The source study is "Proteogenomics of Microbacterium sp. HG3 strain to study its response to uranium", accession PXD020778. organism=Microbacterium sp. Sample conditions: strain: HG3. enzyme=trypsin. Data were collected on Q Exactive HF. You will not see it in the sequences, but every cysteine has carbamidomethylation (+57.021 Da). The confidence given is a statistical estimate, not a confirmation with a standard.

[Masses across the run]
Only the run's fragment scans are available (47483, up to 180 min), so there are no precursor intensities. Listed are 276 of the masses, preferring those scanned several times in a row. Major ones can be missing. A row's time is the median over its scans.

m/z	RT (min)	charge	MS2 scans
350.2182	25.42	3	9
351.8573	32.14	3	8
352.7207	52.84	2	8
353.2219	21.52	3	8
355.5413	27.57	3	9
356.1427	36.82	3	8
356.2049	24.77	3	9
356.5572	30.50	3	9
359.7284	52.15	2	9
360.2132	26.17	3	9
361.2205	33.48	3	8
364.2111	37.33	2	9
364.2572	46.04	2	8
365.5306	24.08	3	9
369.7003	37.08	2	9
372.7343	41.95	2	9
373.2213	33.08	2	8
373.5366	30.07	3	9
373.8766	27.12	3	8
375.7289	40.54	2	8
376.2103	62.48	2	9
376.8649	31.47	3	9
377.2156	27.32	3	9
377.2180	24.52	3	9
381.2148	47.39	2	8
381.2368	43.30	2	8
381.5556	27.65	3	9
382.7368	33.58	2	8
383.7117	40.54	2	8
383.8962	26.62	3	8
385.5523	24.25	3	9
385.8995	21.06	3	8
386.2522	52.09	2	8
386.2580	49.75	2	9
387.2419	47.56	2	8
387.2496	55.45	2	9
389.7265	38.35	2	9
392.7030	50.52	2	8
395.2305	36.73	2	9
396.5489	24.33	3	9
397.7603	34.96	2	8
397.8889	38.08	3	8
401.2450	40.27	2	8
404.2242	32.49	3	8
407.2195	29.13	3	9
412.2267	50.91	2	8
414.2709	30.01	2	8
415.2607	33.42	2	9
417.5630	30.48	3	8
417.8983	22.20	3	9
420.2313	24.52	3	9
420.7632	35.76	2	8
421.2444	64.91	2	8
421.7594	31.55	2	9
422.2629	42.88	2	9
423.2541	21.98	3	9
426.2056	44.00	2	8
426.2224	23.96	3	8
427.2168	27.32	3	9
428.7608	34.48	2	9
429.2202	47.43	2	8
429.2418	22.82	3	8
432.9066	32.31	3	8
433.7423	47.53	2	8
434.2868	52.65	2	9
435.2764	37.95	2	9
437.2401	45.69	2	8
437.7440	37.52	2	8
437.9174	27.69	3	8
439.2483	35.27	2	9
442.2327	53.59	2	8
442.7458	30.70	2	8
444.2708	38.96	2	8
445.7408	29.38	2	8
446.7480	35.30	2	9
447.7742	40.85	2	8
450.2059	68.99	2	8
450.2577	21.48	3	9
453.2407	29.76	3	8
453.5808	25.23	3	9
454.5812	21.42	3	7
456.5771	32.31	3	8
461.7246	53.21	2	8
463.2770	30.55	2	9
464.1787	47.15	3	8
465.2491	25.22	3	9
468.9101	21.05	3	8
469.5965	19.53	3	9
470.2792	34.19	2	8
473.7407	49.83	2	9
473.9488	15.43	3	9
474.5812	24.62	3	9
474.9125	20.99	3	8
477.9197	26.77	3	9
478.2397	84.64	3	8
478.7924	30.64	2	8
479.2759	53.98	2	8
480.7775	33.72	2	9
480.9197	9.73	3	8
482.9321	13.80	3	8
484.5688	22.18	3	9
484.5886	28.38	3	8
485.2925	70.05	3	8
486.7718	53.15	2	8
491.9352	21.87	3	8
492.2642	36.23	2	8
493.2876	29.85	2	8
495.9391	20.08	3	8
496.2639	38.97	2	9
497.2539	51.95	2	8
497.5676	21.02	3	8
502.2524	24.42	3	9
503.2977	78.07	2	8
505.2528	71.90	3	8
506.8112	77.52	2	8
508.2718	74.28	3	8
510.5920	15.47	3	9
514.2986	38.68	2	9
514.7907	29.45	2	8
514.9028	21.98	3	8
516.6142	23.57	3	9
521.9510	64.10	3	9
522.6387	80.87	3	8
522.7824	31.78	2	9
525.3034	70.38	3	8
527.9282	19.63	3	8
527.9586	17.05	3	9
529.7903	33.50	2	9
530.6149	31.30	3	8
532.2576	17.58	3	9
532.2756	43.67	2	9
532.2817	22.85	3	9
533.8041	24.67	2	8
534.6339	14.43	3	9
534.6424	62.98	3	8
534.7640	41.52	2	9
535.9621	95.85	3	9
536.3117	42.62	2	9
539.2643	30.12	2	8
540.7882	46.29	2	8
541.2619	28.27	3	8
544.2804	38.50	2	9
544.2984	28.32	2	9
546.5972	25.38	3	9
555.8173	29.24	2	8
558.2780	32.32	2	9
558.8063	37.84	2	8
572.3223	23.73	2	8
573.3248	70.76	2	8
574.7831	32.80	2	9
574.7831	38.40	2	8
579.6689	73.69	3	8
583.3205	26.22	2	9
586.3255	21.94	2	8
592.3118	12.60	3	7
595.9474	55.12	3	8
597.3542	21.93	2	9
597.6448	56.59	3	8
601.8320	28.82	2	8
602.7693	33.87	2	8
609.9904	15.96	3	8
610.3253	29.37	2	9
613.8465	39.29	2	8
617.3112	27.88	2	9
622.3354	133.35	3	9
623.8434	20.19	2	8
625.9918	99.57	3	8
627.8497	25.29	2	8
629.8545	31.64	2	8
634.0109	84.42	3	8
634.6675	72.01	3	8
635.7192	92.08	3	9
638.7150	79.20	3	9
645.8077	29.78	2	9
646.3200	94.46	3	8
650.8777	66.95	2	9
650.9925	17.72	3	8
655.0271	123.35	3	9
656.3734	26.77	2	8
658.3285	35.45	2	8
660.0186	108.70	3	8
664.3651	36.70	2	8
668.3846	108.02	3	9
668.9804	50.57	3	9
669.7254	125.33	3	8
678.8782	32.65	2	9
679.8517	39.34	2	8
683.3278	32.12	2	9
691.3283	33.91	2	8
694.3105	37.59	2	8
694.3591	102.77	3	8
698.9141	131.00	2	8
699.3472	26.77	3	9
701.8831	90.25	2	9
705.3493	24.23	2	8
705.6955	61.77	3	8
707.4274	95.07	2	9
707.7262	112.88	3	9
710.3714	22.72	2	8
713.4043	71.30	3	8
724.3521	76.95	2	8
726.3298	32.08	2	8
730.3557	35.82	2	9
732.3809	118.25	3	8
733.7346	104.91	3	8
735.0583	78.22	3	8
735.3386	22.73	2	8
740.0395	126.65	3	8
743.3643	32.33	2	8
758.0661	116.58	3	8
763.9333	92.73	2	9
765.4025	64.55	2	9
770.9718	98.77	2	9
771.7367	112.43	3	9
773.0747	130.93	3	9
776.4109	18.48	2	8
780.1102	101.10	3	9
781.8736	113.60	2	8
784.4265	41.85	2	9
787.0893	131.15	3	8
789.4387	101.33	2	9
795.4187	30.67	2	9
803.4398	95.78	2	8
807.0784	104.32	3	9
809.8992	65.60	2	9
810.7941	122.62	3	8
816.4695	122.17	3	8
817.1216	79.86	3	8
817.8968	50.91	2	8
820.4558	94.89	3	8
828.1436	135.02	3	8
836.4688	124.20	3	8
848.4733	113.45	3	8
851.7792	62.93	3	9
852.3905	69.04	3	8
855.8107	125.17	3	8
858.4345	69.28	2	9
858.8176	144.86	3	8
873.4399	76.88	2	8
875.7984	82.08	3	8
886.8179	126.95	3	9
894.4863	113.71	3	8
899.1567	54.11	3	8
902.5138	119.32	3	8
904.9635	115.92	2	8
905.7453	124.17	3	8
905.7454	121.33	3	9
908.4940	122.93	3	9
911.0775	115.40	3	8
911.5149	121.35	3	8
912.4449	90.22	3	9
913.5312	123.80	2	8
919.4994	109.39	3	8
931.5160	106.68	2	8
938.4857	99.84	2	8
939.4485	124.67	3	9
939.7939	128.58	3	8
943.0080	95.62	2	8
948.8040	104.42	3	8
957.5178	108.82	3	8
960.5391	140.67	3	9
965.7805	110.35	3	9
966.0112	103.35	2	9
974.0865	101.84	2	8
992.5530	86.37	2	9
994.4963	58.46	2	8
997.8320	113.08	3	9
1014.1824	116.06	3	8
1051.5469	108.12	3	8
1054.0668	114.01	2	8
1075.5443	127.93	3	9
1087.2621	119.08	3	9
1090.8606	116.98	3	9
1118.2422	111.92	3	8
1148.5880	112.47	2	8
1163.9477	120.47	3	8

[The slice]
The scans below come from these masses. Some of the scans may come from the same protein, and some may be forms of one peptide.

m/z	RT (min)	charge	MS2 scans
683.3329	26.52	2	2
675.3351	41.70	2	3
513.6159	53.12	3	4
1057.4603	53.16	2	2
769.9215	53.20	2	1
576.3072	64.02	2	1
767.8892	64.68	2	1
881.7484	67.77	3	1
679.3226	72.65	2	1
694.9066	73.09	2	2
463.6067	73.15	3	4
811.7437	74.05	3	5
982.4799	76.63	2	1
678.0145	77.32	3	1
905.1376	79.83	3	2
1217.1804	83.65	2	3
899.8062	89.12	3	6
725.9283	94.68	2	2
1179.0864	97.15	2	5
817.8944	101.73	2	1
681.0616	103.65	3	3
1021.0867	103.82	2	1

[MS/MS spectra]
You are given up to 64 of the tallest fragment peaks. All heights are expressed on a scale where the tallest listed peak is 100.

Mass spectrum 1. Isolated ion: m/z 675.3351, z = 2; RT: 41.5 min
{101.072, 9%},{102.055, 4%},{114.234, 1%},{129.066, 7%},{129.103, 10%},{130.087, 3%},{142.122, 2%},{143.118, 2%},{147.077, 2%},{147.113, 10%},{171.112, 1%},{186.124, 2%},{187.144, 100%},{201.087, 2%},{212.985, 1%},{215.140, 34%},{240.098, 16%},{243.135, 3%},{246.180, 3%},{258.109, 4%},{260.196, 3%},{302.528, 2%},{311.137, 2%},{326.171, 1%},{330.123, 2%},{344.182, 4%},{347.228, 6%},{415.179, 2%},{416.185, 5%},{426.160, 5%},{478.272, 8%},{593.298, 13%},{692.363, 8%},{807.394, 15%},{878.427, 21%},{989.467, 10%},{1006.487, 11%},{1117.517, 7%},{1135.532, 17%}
Assignment: TLEQADVDMTVK
ID confidence: 99%
Source protein: SseB family protein (PWF71_04705, A0AAJ5VD23, Microbacterium maritypicum)
Fragment ions: a2 = 187.144, b2 = 215.140, y8 = 878.427, y10 = 1135.532, int EQ-H2O = 240.098, y7 = 807.394, y5 = 593.298, y9 = 1006.487, y1 = 147.113, y9-NH3 = 989.467, y1-H2O = 129.103, immonium Q = 101.072, y4 = 478.272, y6 = 692.363, y10-H2O = 1117.517, y3 = 347.228, b3 = 344.182, int EQ = 258.109, immonium E = 102.055, y2 = 246.180, y1-NH3 = 130.087, int LE = 243.135, b3-H2O = 326.171

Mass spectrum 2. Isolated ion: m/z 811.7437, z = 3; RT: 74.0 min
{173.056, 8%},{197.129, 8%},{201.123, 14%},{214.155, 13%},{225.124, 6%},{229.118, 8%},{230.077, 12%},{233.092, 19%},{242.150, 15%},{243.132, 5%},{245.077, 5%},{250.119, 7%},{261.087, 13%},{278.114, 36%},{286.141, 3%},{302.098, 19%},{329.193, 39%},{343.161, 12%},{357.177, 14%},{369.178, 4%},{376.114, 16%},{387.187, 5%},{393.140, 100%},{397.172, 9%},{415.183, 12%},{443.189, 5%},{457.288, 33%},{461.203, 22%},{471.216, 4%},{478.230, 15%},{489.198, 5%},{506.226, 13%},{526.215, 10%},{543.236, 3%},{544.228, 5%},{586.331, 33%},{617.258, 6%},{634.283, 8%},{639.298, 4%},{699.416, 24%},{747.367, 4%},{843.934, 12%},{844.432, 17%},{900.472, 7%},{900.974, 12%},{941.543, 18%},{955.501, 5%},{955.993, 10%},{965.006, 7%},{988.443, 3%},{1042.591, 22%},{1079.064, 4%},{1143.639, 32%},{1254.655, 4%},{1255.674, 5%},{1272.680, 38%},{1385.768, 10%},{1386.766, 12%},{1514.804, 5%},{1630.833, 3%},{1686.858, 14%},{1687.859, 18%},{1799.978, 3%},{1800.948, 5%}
Assignment: YNDIQIGDEIETTELIEKPRG
ID confidence: 99%
Fragment ions: b3 = 393.140, y3 = 329.193, y11 = 1272.680, b2 = 278.114, y5 = 586.331, y4 = 457.288, y10 = 1143.639, y6 = 699.416, y9 = 1042.591, int GDE = 302.098, y15 M+1 = 1687.859, y8 = 941.543, y15(2+) M+1 = 844.432, b3-NH3 = 376.114, a4 = 478.230, int IQ = 242.150, int DI-CO = 201.123, int DIQ = 357.177, y15 = 1686.858, int IQ-CO = 214.155, b2-NH3 = 261.087, b4 = 506.226, int IGDE = 415.183, y16(2+) M+1 = 900.974, int ND = 230.077, int NDI = 343.161, y15(2+) = 843.934, y12 M+1 = 1386.766, y12 = 1385.768, y17-NH3(2+) = 955.993, int GD = 173.056, int DI = 229.118, b5 = 634.283, y16(2+) = 900.472, a2 = 250.119, b5-NH3 = 617.258, int EI-H2O = 225.124, int DE = 245.077, y17-H2O(2+) = 955.501, y13 = 1514.804, b4-NH3 = 489.198, int EI = 243.132, b6 = 747.367, int IGD = 286.141

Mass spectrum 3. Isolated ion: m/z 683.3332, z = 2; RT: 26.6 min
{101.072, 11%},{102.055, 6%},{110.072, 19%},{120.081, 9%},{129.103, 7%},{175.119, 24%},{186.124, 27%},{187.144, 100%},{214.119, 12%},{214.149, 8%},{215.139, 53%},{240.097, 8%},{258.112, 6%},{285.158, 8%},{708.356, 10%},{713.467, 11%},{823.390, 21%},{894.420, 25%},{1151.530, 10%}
Against scan 1, this peptide measures about 16.00 Da heavier. The peaks in common include that scan's b2. Moved by the same mass: that scan's y6 to 708.356, y7 to 823.390, y8 to 894.420, y10 to 1151.530.
Assignment: TLEQADVDM(ox)TVK
ID confidence: 90%
Source protein: SseB family protein (PWF71_04705, A0AAJ5VD23, Microbacterium maritypicum)
Fragment ions: a2 = 187.144, b2 = 215.139, y8 = 894.420, y7 = 823.390, immonium Q = 101.072, y6 = 708.356, y10 = 1151.530, y1-H2O = 129.103, immonium E = 102.055

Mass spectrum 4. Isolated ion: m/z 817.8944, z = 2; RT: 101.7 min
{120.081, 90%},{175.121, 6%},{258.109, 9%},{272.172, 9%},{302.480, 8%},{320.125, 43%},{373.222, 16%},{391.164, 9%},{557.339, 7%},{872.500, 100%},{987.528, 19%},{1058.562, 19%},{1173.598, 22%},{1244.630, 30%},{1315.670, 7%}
Assignment: DGFAADADPFAALTPR
ID confidence: 99%
Fragment ions: y8 = 872.500, immonium F = 120.081, b3 = 320.125, y12 = 1244.630, y11 = 1173.598, y9 = 987.528, y10 = 1058.562, y3 = 373.222, b4 = 391.164, y2 = 272.172, int AAD = 258.109, y13 = 1315.670, y5 = 557.339, y1 = 175.121

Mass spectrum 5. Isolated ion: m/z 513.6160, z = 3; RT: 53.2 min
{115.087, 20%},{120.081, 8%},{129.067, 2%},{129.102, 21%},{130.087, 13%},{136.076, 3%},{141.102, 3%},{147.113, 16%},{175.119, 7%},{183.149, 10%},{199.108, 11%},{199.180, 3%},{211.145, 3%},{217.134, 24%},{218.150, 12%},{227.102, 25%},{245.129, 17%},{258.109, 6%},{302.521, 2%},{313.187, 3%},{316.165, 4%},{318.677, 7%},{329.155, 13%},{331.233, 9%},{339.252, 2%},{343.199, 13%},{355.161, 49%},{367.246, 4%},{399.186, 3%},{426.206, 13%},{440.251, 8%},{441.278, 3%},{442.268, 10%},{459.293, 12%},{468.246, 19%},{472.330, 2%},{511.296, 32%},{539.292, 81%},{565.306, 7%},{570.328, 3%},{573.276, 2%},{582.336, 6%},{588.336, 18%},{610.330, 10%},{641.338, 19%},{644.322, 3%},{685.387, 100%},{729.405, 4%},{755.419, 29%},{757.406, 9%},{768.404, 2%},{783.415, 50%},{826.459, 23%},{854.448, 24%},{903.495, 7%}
Assignment: GDRPLPFAPEQLAK
ID confidence: 99%
Source protein: SseB family protein (PWF71_04705, A0AAJ5VD23, Microbacterium maritypicum)
Fragment ions: y6 = 685.387, b5 = 539.292, b7 = 783.415, int PEQ = 355.161, a5 = 511.296, a7 = 755.419, int PE = 227.102, int PF-CO = 217.134, b8 = 854.448, a8 = 826.459, y1-H2O = 129.102, int PEQL = 468.246, y5 = 588.336, int PF = 245.129, y1 = 147.113, b3 = 329.155, b4 = 426.206, y6(2+) = 343.199, y1-NH3 = 130.087, y2 = 218.150, y4 = 459.293, int PE-CO = 199.108, int PL-CO = 183.149, y4-NH3 = 442.268, y3 = 331.233, immonium F = 120.081, y8 = 903.495, b6(2+) = 318.677, int EQ = 258.109, int RPL = 367.246, int PFA = 316.165, int PL = 211.145, int QLA = 313.187, y5-H2O = 570.328

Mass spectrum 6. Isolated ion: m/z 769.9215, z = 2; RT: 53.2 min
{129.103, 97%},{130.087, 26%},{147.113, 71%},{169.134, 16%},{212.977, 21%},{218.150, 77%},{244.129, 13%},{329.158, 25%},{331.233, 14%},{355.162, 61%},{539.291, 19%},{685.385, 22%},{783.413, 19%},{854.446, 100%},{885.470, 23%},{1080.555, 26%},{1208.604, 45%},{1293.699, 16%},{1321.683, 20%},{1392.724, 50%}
The same neutral mass as scan 5, at another charge and at about the same time. Shared peaks include that scan's b3, b5, b7, b8, y1, y2, y3 and y6.
Assignment: GDRPLPFAPEQLAK
ID confidence: 99%
Source protein: SseB family protein (PWF71_04705, A0AAJ5VD23, Microbacterium maritypicum)
Fragment ions: b8 = 854.446, y1-H2O = 129.103, y2 = 218.150, y1 = 147.113, int PEQ = 355.162, b13 = 1392.724, b11 = 1208.604, y1-NH3 = 130.087, b10 = 1080.555, b3 = 329.158, y8-H2O = 885.470, y6 = 685.385, b12 = 1321.683, b5 = 539.291, b7 = 783.413, a12 = 1293.699, y3 = 331.233

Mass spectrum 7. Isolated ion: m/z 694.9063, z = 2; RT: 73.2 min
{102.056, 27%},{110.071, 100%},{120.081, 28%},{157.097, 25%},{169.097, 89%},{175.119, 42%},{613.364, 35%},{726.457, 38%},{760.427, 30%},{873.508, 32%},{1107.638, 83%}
Assignment: APIPFHLLPEVR
ID confidence: 90%
Source protein: Alpha-hydroxy-acid oxidizing protein (NMQ05_13940, A0ACD4B3F7, Microbacterium maritypicum)
Fragment ions: immonium H = 110.071, b2 = 169.097, y9 = 1107.638, y1 = 175.119, y6 = 726.457, y5 = 613.364, immonium F = 120.081, immonium E = 102.056

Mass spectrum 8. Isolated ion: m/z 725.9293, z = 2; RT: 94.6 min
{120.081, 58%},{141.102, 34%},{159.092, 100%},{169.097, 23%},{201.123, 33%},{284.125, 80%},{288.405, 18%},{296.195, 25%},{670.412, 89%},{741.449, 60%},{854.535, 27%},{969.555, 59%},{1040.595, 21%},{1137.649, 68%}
Assignment: ISLPADLAPLVVDK
ID confidence: 99%
Source protein: Riboflavin synthase (NMQ05_12350, A0ACD4B2W3, Microbacterium maritypicum)
Fragment ions: y6 = 670.412, int PAD = 284.125, y11 = 1137.649, y7 = 741.449, y9 = 969.555, int PA-CO = 141.102, b2 = 201.123, y8 = 854.535, b3-H2O = 296.195, int PA = 169.097, y10 = 1040.595

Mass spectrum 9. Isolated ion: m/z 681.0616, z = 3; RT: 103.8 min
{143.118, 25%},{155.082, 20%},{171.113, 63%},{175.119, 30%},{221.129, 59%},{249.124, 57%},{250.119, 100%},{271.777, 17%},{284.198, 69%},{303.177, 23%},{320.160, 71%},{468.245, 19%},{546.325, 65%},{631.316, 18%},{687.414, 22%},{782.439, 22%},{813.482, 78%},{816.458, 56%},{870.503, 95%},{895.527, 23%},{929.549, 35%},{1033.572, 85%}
Assignment: VALVLGDNLLYGPGLGTQLK
ID confidence: 90%
Source protein: Glucose-1-phosphate thymidylyltransferase (rfbA, A0AAD3X119, Microbacterium maritypicum)
Fragment ions: y9 = 870.503, y10 = 1033.572, y8 = 813.482, b3 = 284.198, y5 = 546.325, b2 = 171.113, a2 = 143.118, b9 = 895.527, b8 = 782.439, int GP = 155.082

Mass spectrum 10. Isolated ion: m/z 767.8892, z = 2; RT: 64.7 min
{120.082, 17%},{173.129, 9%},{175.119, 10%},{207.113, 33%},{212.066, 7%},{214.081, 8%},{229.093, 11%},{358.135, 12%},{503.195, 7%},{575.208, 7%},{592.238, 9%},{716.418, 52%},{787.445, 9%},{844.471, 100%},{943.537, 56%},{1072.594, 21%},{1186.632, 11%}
Assignment: SFNNEVGAPVTMLR
ID confidence: 99%
Source protein: UDP-N-acetylmuramoyl-tripeptide--D-alanyl-D-alanine ligase (murF, A0A4Y4B7I4, Microbacterium maritypicum)
Fragment ions: y8 = 844.471, y9 = 943.537, y6 = 716.418, a2 = 207.113, y10 = 1072.594, immonium F = 120.082, int NNE = 358.135, y11 = 1186.632, int NN = 229.093, y1 = 175.119, y7 = 787.445, b5 = 592.238, b5-NH3 = 575.208

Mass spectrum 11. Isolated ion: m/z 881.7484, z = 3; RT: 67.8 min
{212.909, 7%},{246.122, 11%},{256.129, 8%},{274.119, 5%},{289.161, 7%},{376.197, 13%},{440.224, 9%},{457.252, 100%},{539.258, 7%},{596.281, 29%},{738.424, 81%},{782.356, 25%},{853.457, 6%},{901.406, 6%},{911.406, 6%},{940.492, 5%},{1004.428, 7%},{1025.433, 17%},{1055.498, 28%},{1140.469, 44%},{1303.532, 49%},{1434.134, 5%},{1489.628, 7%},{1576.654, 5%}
Assignment: ELEQDTGGAPGFANTVDSDPALPANR via the M+1 peak
ID confidence: 70%
Other contenders: ELEQDTGGAPGFAN(deam)TVDSDPALPANR (20%)
Fragment ions, taking the likeliest candidate: y4 = 457.252, y7 = 738.424, y10 = 1055.498, y4-NH3 = 440.224, y2 = 289.161, y8 = 853.457, b9 = 901.406, y9 = 940.492

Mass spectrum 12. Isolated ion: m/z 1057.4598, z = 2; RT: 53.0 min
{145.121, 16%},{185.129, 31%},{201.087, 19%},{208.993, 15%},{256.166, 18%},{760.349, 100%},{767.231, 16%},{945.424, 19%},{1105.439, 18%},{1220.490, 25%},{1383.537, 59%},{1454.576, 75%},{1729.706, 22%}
Assignment: LAAEFQAYDCANPENDASK
ID confidence: 99%
Fragment ions: y7 = 760.349, y13 = 1454.576, y12 = 1383.537, b2 = 185.129, y11 = 1220.490, y15 = 1729.706, y9 = 945.424, int AE = 201.087, y10 = 1105.439, b3 = 256.166

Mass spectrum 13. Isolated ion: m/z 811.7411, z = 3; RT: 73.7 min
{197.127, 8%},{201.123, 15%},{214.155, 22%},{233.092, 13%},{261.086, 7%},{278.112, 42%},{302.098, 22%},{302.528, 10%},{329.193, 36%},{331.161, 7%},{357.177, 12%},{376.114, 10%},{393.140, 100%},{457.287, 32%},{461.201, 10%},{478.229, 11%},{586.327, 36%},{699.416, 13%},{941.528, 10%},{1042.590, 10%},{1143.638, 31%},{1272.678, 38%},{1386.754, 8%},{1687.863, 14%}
The same precursor as scan 2 and at about the same time. The peaks in common include scan 2's b3, y3, y4, y5, y6, y9, y10 and y11.
Assignment: YNDIQIGDEIETTELIEKPRG
ID confidence: 99%
Fragment ions: b3 = 393.140, b2 = 278.112, y11 = 1272.678, y5 = 586.327, y3 = 329.193, y4 = 457.287, y10 = 1143.638, int GDE = 302.098, y6 = 699.416, int DIQ = 357.177, b3-NH3 = 376.114, y9 = 1042.590, b2-NH3 = 261.086

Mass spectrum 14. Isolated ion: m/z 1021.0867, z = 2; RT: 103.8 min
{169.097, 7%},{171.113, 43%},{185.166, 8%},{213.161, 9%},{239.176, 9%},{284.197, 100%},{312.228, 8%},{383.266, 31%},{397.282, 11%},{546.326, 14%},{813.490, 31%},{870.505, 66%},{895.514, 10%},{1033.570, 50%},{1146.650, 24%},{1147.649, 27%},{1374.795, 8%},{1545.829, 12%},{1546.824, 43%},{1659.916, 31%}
The same neutral mass as scan 9, in a different charge state and at about the same time. Recurring here: scan 9's b2, b3, y5, y8, y9 and y10.
Assignment: VALVLGDNLLYGPGLGTQLK
ID confidence: 90%
Source protein: Glucose-1-phosphate thymidylyltransferase (rfbA, A0AAD3X119, Microbacterium maritypicum)
Fragment ions: b3 = 284.197, y9 = 870.505, y10 = 1033.570, b2 = 171.113, b4 = 383.266, y8 = 813.490, y11 M+1 = 1147.649, y11 = 1146.650, y5 = 546.326, y15 = 1545.829, int ALVL = 397.282, int LV = 213.161, int LV-CO = 185.166

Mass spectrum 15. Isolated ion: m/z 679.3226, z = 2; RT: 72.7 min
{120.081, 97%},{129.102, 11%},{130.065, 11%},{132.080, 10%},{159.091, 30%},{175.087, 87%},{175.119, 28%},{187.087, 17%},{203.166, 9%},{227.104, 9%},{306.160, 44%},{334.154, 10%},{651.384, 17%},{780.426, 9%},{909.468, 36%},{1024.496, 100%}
Assignment: FWDEETYVIR
ID confidence: 99%
Fragment ions: y8 = 1024.496, immonium F = 120.081, a2 = 306.160, y7 = 909.468, immonium W = 159.091, y1 = 175.119, y5 = 651.384, b2 = 334.154, y6 = 780.426

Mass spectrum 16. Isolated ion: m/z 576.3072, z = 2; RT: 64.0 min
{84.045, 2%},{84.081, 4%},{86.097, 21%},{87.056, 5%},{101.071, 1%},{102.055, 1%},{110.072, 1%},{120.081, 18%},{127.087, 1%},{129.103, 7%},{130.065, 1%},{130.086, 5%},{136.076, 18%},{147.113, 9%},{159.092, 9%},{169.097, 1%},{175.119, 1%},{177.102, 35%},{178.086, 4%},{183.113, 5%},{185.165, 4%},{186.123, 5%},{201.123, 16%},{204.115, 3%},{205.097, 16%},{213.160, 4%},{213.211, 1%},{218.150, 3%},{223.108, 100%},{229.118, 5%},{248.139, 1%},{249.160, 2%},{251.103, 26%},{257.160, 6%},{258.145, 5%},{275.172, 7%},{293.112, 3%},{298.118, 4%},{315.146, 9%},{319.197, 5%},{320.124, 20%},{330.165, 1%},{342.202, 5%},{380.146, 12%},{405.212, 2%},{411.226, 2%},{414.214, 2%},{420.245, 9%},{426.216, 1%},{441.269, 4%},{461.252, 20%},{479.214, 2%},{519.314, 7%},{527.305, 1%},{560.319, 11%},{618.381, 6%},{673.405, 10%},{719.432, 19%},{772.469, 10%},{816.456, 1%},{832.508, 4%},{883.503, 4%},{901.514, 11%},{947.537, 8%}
Assignment: SYEVLVWQK
ID confidence: 99%
Fragment ions: a2 = 223.108, b2 = 251.103, immonium L/I = 86.097, y3 = 461.252, immonium Y = 136.076, int EV-CO = 201.123, b3 = 380.146, y4 = 560.319, y7 = 901.514, y6 = 772.469, y5 = 673.405, immonium W = 159.092, y1 = 147.113, int WQ = 315.146, y2 = 275.172, y1-H2O = 129.103, y2-H2O = 257.160, int EVL = 342.202, int EV = 229.118, y1-NH3 = 130.086, y2-NH3 = 258.145, int VL = 213.160, int VL-CO = 185.165, int EVLV = 441.269, immonium K-NH3 = 84.081, y7-H2O = 883.503, int YE = 293.112, b4 = 479.214, immonium E-H2O = 84.045, int VWQ = 414.214, immonium Q = 101.071, immonium E = 102.055
Probable second peptide in the scan: GFDITVVTTAK, 2+, precursor 576.32. Ions: b2 = 205.097, y2 = 218.150, y3 = 319.197, b3 = 320.124, y4 = 420.245, y5 = 519.314, y6 = 618.381, y7 = 719.432, y8 = 832.508, y9 = 947.537

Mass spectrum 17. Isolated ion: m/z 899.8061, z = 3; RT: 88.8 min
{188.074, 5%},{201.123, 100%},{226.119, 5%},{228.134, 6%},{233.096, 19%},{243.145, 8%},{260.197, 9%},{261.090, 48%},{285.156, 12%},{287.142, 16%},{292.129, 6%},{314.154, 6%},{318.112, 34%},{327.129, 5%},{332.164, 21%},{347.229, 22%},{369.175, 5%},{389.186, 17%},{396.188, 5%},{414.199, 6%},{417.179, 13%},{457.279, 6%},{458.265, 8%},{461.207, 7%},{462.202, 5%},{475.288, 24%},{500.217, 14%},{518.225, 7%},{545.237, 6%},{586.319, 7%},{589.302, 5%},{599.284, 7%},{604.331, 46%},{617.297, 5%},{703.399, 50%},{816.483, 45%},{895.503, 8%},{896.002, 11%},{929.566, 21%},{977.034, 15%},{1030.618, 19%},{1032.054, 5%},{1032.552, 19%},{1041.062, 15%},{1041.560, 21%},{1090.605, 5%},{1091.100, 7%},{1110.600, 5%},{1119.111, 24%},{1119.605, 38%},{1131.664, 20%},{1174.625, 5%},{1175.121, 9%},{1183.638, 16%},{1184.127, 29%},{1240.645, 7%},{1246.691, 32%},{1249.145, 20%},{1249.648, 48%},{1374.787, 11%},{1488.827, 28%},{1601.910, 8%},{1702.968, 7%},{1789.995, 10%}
Assignment: SIMEGVQYSTINKDTTLLVEQSIK
ID confidence: 99%
Fragment ions: b2 = 201.123, y6 = 703.399, int ME = 261.090, y22(2+) M+1 = 1249.648, y5 = 604.331, y7 = 816.483, y20(2+) M+1 = 1119.605, int MEG = 318.112, y11 = 1246.691, y13 = 1488.827, y20(2+) = 1119.111, y4 = 475.288, y3 = 347.229, y8 = 929.566, b3 = 332.164, y18(2+) M+1 = 1041.560, y22(2+) = 1249.145, y10 = 1131.664, y9 = 1030.618, y18-NH3(2+) = 1032.552, int ME-CO = 233.096, y21(2+) = 1183.638, y17(2+) = 977.034, y18(2+) = 1041.062, b5-H2O = 500.217, int MEGV = 417.179, int GVQ = 285.156, y16(2+) M+1 = 896.002, y12 = 1374.787, y16 = 1789.995, y21-NH3(2+) = 1175.121, y2 = 260.197, y16(2+) = 895.503, int NK = 243.145, y14 = 1601.910, y4-NH3 = 458.265, y19(2+) M+1 = 1091.100, b4 = 461.207, b5 = 518.225, y15 = 1702.968, b6-H2O = 599.284, y5-H2O = 586.319, y22-NH3(2+) = 1240.645, int VQ = 228.134, y4-H2O = 457.279, int QY = 292.129, b3-H2O = 314.154, int EGVQ = 414.199, a6 = 589.302, b6 = 617.297, y20-NH3(2+) = 1110.600, y19(2+) = 1090.605, y21-H2O(2+) = 1174.625, y18-H2O(2+) = 1032.054

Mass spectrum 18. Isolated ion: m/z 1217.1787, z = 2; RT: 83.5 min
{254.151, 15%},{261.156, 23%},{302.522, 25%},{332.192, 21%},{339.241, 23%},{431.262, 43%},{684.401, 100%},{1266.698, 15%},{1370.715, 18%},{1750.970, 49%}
Assignment: VAIEAPLKQIAMNAGLEPGVVANK
ID confidence: 60%
Fragment ions: y7 = 684.401, y4 = 431.262, y2 = 261.156, int PLK = 339.241, y3 = 332.192, y14 = 1370.715, int PGV = 254.151

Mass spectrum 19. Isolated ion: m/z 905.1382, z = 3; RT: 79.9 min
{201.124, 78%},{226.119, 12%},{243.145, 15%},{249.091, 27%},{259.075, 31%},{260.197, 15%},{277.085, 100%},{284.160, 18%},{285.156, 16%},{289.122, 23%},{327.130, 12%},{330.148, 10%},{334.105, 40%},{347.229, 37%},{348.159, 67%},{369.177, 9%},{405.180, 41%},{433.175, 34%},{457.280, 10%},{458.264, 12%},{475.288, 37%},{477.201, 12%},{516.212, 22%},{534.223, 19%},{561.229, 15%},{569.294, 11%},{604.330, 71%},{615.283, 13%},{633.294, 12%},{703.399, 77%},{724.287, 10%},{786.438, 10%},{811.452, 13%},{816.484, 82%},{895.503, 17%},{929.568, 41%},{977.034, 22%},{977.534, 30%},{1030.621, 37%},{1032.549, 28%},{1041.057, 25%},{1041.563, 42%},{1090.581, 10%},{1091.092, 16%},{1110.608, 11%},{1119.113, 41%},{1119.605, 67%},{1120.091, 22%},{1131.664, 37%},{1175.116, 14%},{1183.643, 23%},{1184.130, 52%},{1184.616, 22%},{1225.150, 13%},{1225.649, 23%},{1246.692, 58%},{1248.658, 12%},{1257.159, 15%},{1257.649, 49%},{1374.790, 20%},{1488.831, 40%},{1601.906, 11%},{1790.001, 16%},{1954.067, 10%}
Compared with scan 17, this peptide measures about 16.00 Da heavier. Recurring here: that scan's y14, y16, y16(2+), y17(2+), y18(2+), y19(2+), y20(2+) and y21(2+). Moved by the same mass, divided by the ion's charge: scan 17's b3 to 348.159, b4 to 477.201, b5 to 534.223, b6 to 633.294, y22(2+) to 1257.159.
Assignment: SIM(ox)EGVQYSTINKDTTLLVEQSIK
ID confidence: 99%
Fragment ions: int M(ox)E = 277.085, y7 = 816.484, b2 = 201.124, y6 = 703.399, y5 = 604.330, b3 = 348.159, y20(2+) M+1 = 1119.605, y11 = 1246.692, y18(2+) M+1 = 1041.563, y20(2+) = 1119.113, y8 = 929.568, y13 = 1488.831, int M(ox)EG = 334.105, y3 = 347.229, y10 = 1131.664, y4 = 475.288, y9 = 1030.621, int M(ox)EGV = 433.175, int M(ox)E-H2O = 259.075, y17(2+) M+1 = 977.534, y18-NH3(2+) = 1032.549, int M(ox)E-CO = 249.091, y18(2+) = 1041.057, y22-CH4SO(2+) M+1 = 1225.649, y21(2+) = 1183.643, b5-H2O = 516.212, y17(2+) = 977.034, y12 = 1374.790, b5 = 534.223, b3-CH4SO = 284.160, y16(2+) = 895.503, y19(2+) M+1 = 1091.092, y16 = 1790.001, int GVQ = 285.156, int NK = 243.145, y22(2+) = 1257.159, y2 = 260.197, y21-NH3(2+) = 1175.116, b6-H2O = 615.283, y22-CH4SO(2+) = 1225.150, y4-NH3 = 458.264, b6 = 633.294, b4 = 477.201, y20-NH3(2+) = 1110.608, y14 = 1601.906, b6-CH4SO = 569.294, y19(2+) = 1090.581, b3-H2O = 330.148, y4-H2O = 457.280

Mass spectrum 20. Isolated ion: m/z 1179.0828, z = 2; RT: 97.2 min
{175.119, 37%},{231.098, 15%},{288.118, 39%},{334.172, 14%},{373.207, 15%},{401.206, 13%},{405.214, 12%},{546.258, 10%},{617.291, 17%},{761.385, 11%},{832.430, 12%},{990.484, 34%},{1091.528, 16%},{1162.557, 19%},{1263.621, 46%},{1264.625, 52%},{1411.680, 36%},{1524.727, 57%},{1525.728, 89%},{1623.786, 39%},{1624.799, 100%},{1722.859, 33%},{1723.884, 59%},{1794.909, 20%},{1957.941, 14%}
Assignment: TEGIYAVVNFTATSAATQELDR
ID confidence: 99%
Fragment ions: b15 = 1525.728, y14 = 1524.727, y12 M+1 = 1264.625, y12 = 1263.621, b3 = 288.118, y15 = 1623.786, y1 = 175.119, y9 = 990.484, y16 = 1722.859, y11 = 1162.557, b6-H2O = 617.291, y10 = 1091.528, a4 = 373.207, b2 = 231.098, b4 = 401.206, y7 = 832.430, int GIYA = 405.214, y6 = 761.385, b5-H2O = 546.258

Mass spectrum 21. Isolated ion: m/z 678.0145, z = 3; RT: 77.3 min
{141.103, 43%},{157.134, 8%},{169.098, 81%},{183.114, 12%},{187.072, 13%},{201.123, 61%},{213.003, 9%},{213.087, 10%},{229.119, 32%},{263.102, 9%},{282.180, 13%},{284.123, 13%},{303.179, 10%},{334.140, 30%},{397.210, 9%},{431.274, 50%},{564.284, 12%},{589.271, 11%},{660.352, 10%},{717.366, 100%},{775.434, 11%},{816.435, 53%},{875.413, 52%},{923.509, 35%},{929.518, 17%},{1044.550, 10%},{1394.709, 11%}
Assignment: LDPALETTFDIVGGGDQRK
ID confidence: 90%
Fragment ions: y7 = 717.366, int PA = 169.098, a2 = 201.123, y8 = 816.435, y3 = 431.274, int PA-CO = 141.103, b2 = 229.119, y9 = 929.518, int PAL = 282.180, int DPA = 284.123, y10 = 1044.550, int DP = 213.087, int FD = 263.102, b4 = 397.210

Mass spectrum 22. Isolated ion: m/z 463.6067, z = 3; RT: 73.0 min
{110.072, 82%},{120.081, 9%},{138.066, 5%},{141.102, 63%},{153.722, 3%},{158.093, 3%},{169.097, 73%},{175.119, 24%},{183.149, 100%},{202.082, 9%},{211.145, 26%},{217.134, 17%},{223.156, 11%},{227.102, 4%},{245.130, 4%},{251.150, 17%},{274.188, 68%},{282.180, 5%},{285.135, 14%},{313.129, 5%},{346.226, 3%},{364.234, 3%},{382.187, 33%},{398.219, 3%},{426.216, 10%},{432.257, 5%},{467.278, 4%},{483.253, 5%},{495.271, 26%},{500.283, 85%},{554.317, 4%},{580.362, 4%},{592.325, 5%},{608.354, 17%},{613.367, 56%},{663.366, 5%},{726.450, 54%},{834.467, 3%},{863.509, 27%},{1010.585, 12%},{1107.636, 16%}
The same neutral mass as scan 7, in a different charge state and at about the same time. Shared peaks include that scan's b2, y1, y5, y6 and y9.
Assignment: APIPFHLLPEVR
ID confidence: 99%
Source protein: Alpha-hydroxy-acid oxidizing protein (NMQ05_13940, A0ACD4B3F7, Microbacterium maritypicum)
Fragment ions: int PI-CO = 183.149, y4 = 500.283, immonium H = 110.072, b2 = 169.097, y2 = 274.188, a2 = 141.102, y5 = 613.367, y6 = 726.450, int PFH = 382.187, y7 = 863.509, int PI = 211.145, int IPFH = 495.271, y1 = 175.119, int HL = 251.150, int PFHLL = 608.354, int PF-CO = 217.134, y9 = 1107.636, int FH = 285.135, y8 = 1010.585, int HL-CO = 223.156, immonium F = 120.081, y4-NH3 = 483.253, b3 = 282.180, int PIPFH = 592.325, b6 = 663.366, y7(2+) = 432.257, int PE = 227.102, int PF = 245.130, y9(2+) = 554.317, int FHL = 398.219, int HLL = 364.234, y1-NH3 = 158.093

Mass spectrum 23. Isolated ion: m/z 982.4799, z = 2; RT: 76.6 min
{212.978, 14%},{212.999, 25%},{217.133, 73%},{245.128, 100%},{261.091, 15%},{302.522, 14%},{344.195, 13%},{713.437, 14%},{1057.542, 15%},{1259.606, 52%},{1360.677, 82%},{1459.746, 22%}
Assignment: MEPFVTSDTENPALSGLR
ID confidence: 90%
Fragment ions: int PF = 245.128, y13 = 1360.677, int PF-CO = 217.133, y12 = 1259.606, y14 = 1459.746, b2 = 261.091, y7 = 713.437

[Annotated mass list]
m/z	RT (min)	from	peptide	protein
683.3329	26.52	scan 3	TLEQADVDM(ox)TVK	SseB family protein (A0AAJ5VD23)
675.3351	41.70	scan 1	TLEQADVDMTVK	SseB family protein (A0AAJ5VD23)
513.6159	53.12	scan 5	GDRPLPFAPEQLAK	SseB family protein (A0AAJ5VD23)
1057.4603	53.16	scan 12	LAAEFQAYDCANPENDASK	-
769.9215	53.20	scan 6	GDRPLPFAPEQLAK	SseB family protein (A0AAJ5VD23)
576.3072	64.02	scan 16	SYEVLVWQK	-
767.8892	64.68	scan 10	SFNNEVGAPVTMLR	murF
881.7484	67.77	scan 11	ELEQDTGGAPGFANTVDSDPALPANR via the M+1 peak (uncertain)	-
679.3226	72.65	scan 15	FWDEETYVIR	-
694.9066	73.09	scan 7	APIPFHLLPEVR	Alpha-hydroxy-acid oxidizing protein (A0ACD4B3F7)
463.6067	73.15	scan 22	APIPFHLLPEVR	Alpha-hydroxy-acid oxidizing protein (A0ACD4B3F7)
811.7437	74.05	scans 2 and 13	YNDIQIGDEIETTELIEKPRG	-
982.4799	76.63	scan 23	MEPFVTSDTENPALSGLR	-
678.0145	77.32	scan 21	LDPALETTFDIVGGGDQRK	-
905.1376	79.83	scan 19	SIM(ox)EGVQYSTINKDTTLLVEQSIK	-
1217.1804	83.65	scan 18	VAIEAPLKQIAMNAGLEPGVVANK (uncertain)	-
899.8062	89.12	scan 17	SIMEGVQYSTINKDTTLLVEQSIK	-
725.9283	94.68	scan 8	ISLPADLAPLVVDK	Riboflavin synthase (A0ACD4B2W3)
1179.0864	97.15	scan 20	TEGIYAVVNFTATSAATQELDR	-
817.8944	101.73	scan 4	DGFAADADPFAALTPR	-
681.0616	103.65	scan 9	VALVLGDNLLYGPGLGTQLK	rfbA
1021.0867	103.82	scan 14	VALVLGDNLLYGPGLGTQLK	rfbA

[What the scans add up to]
- Scans 1, 3, 5 and 6: 2 peptides of SseB family protein (PWF71_04705, A0AAJ5VD23, Microbacterium maritypicum). These scans cover residues 256-267 and 333-346 of its 385 residues.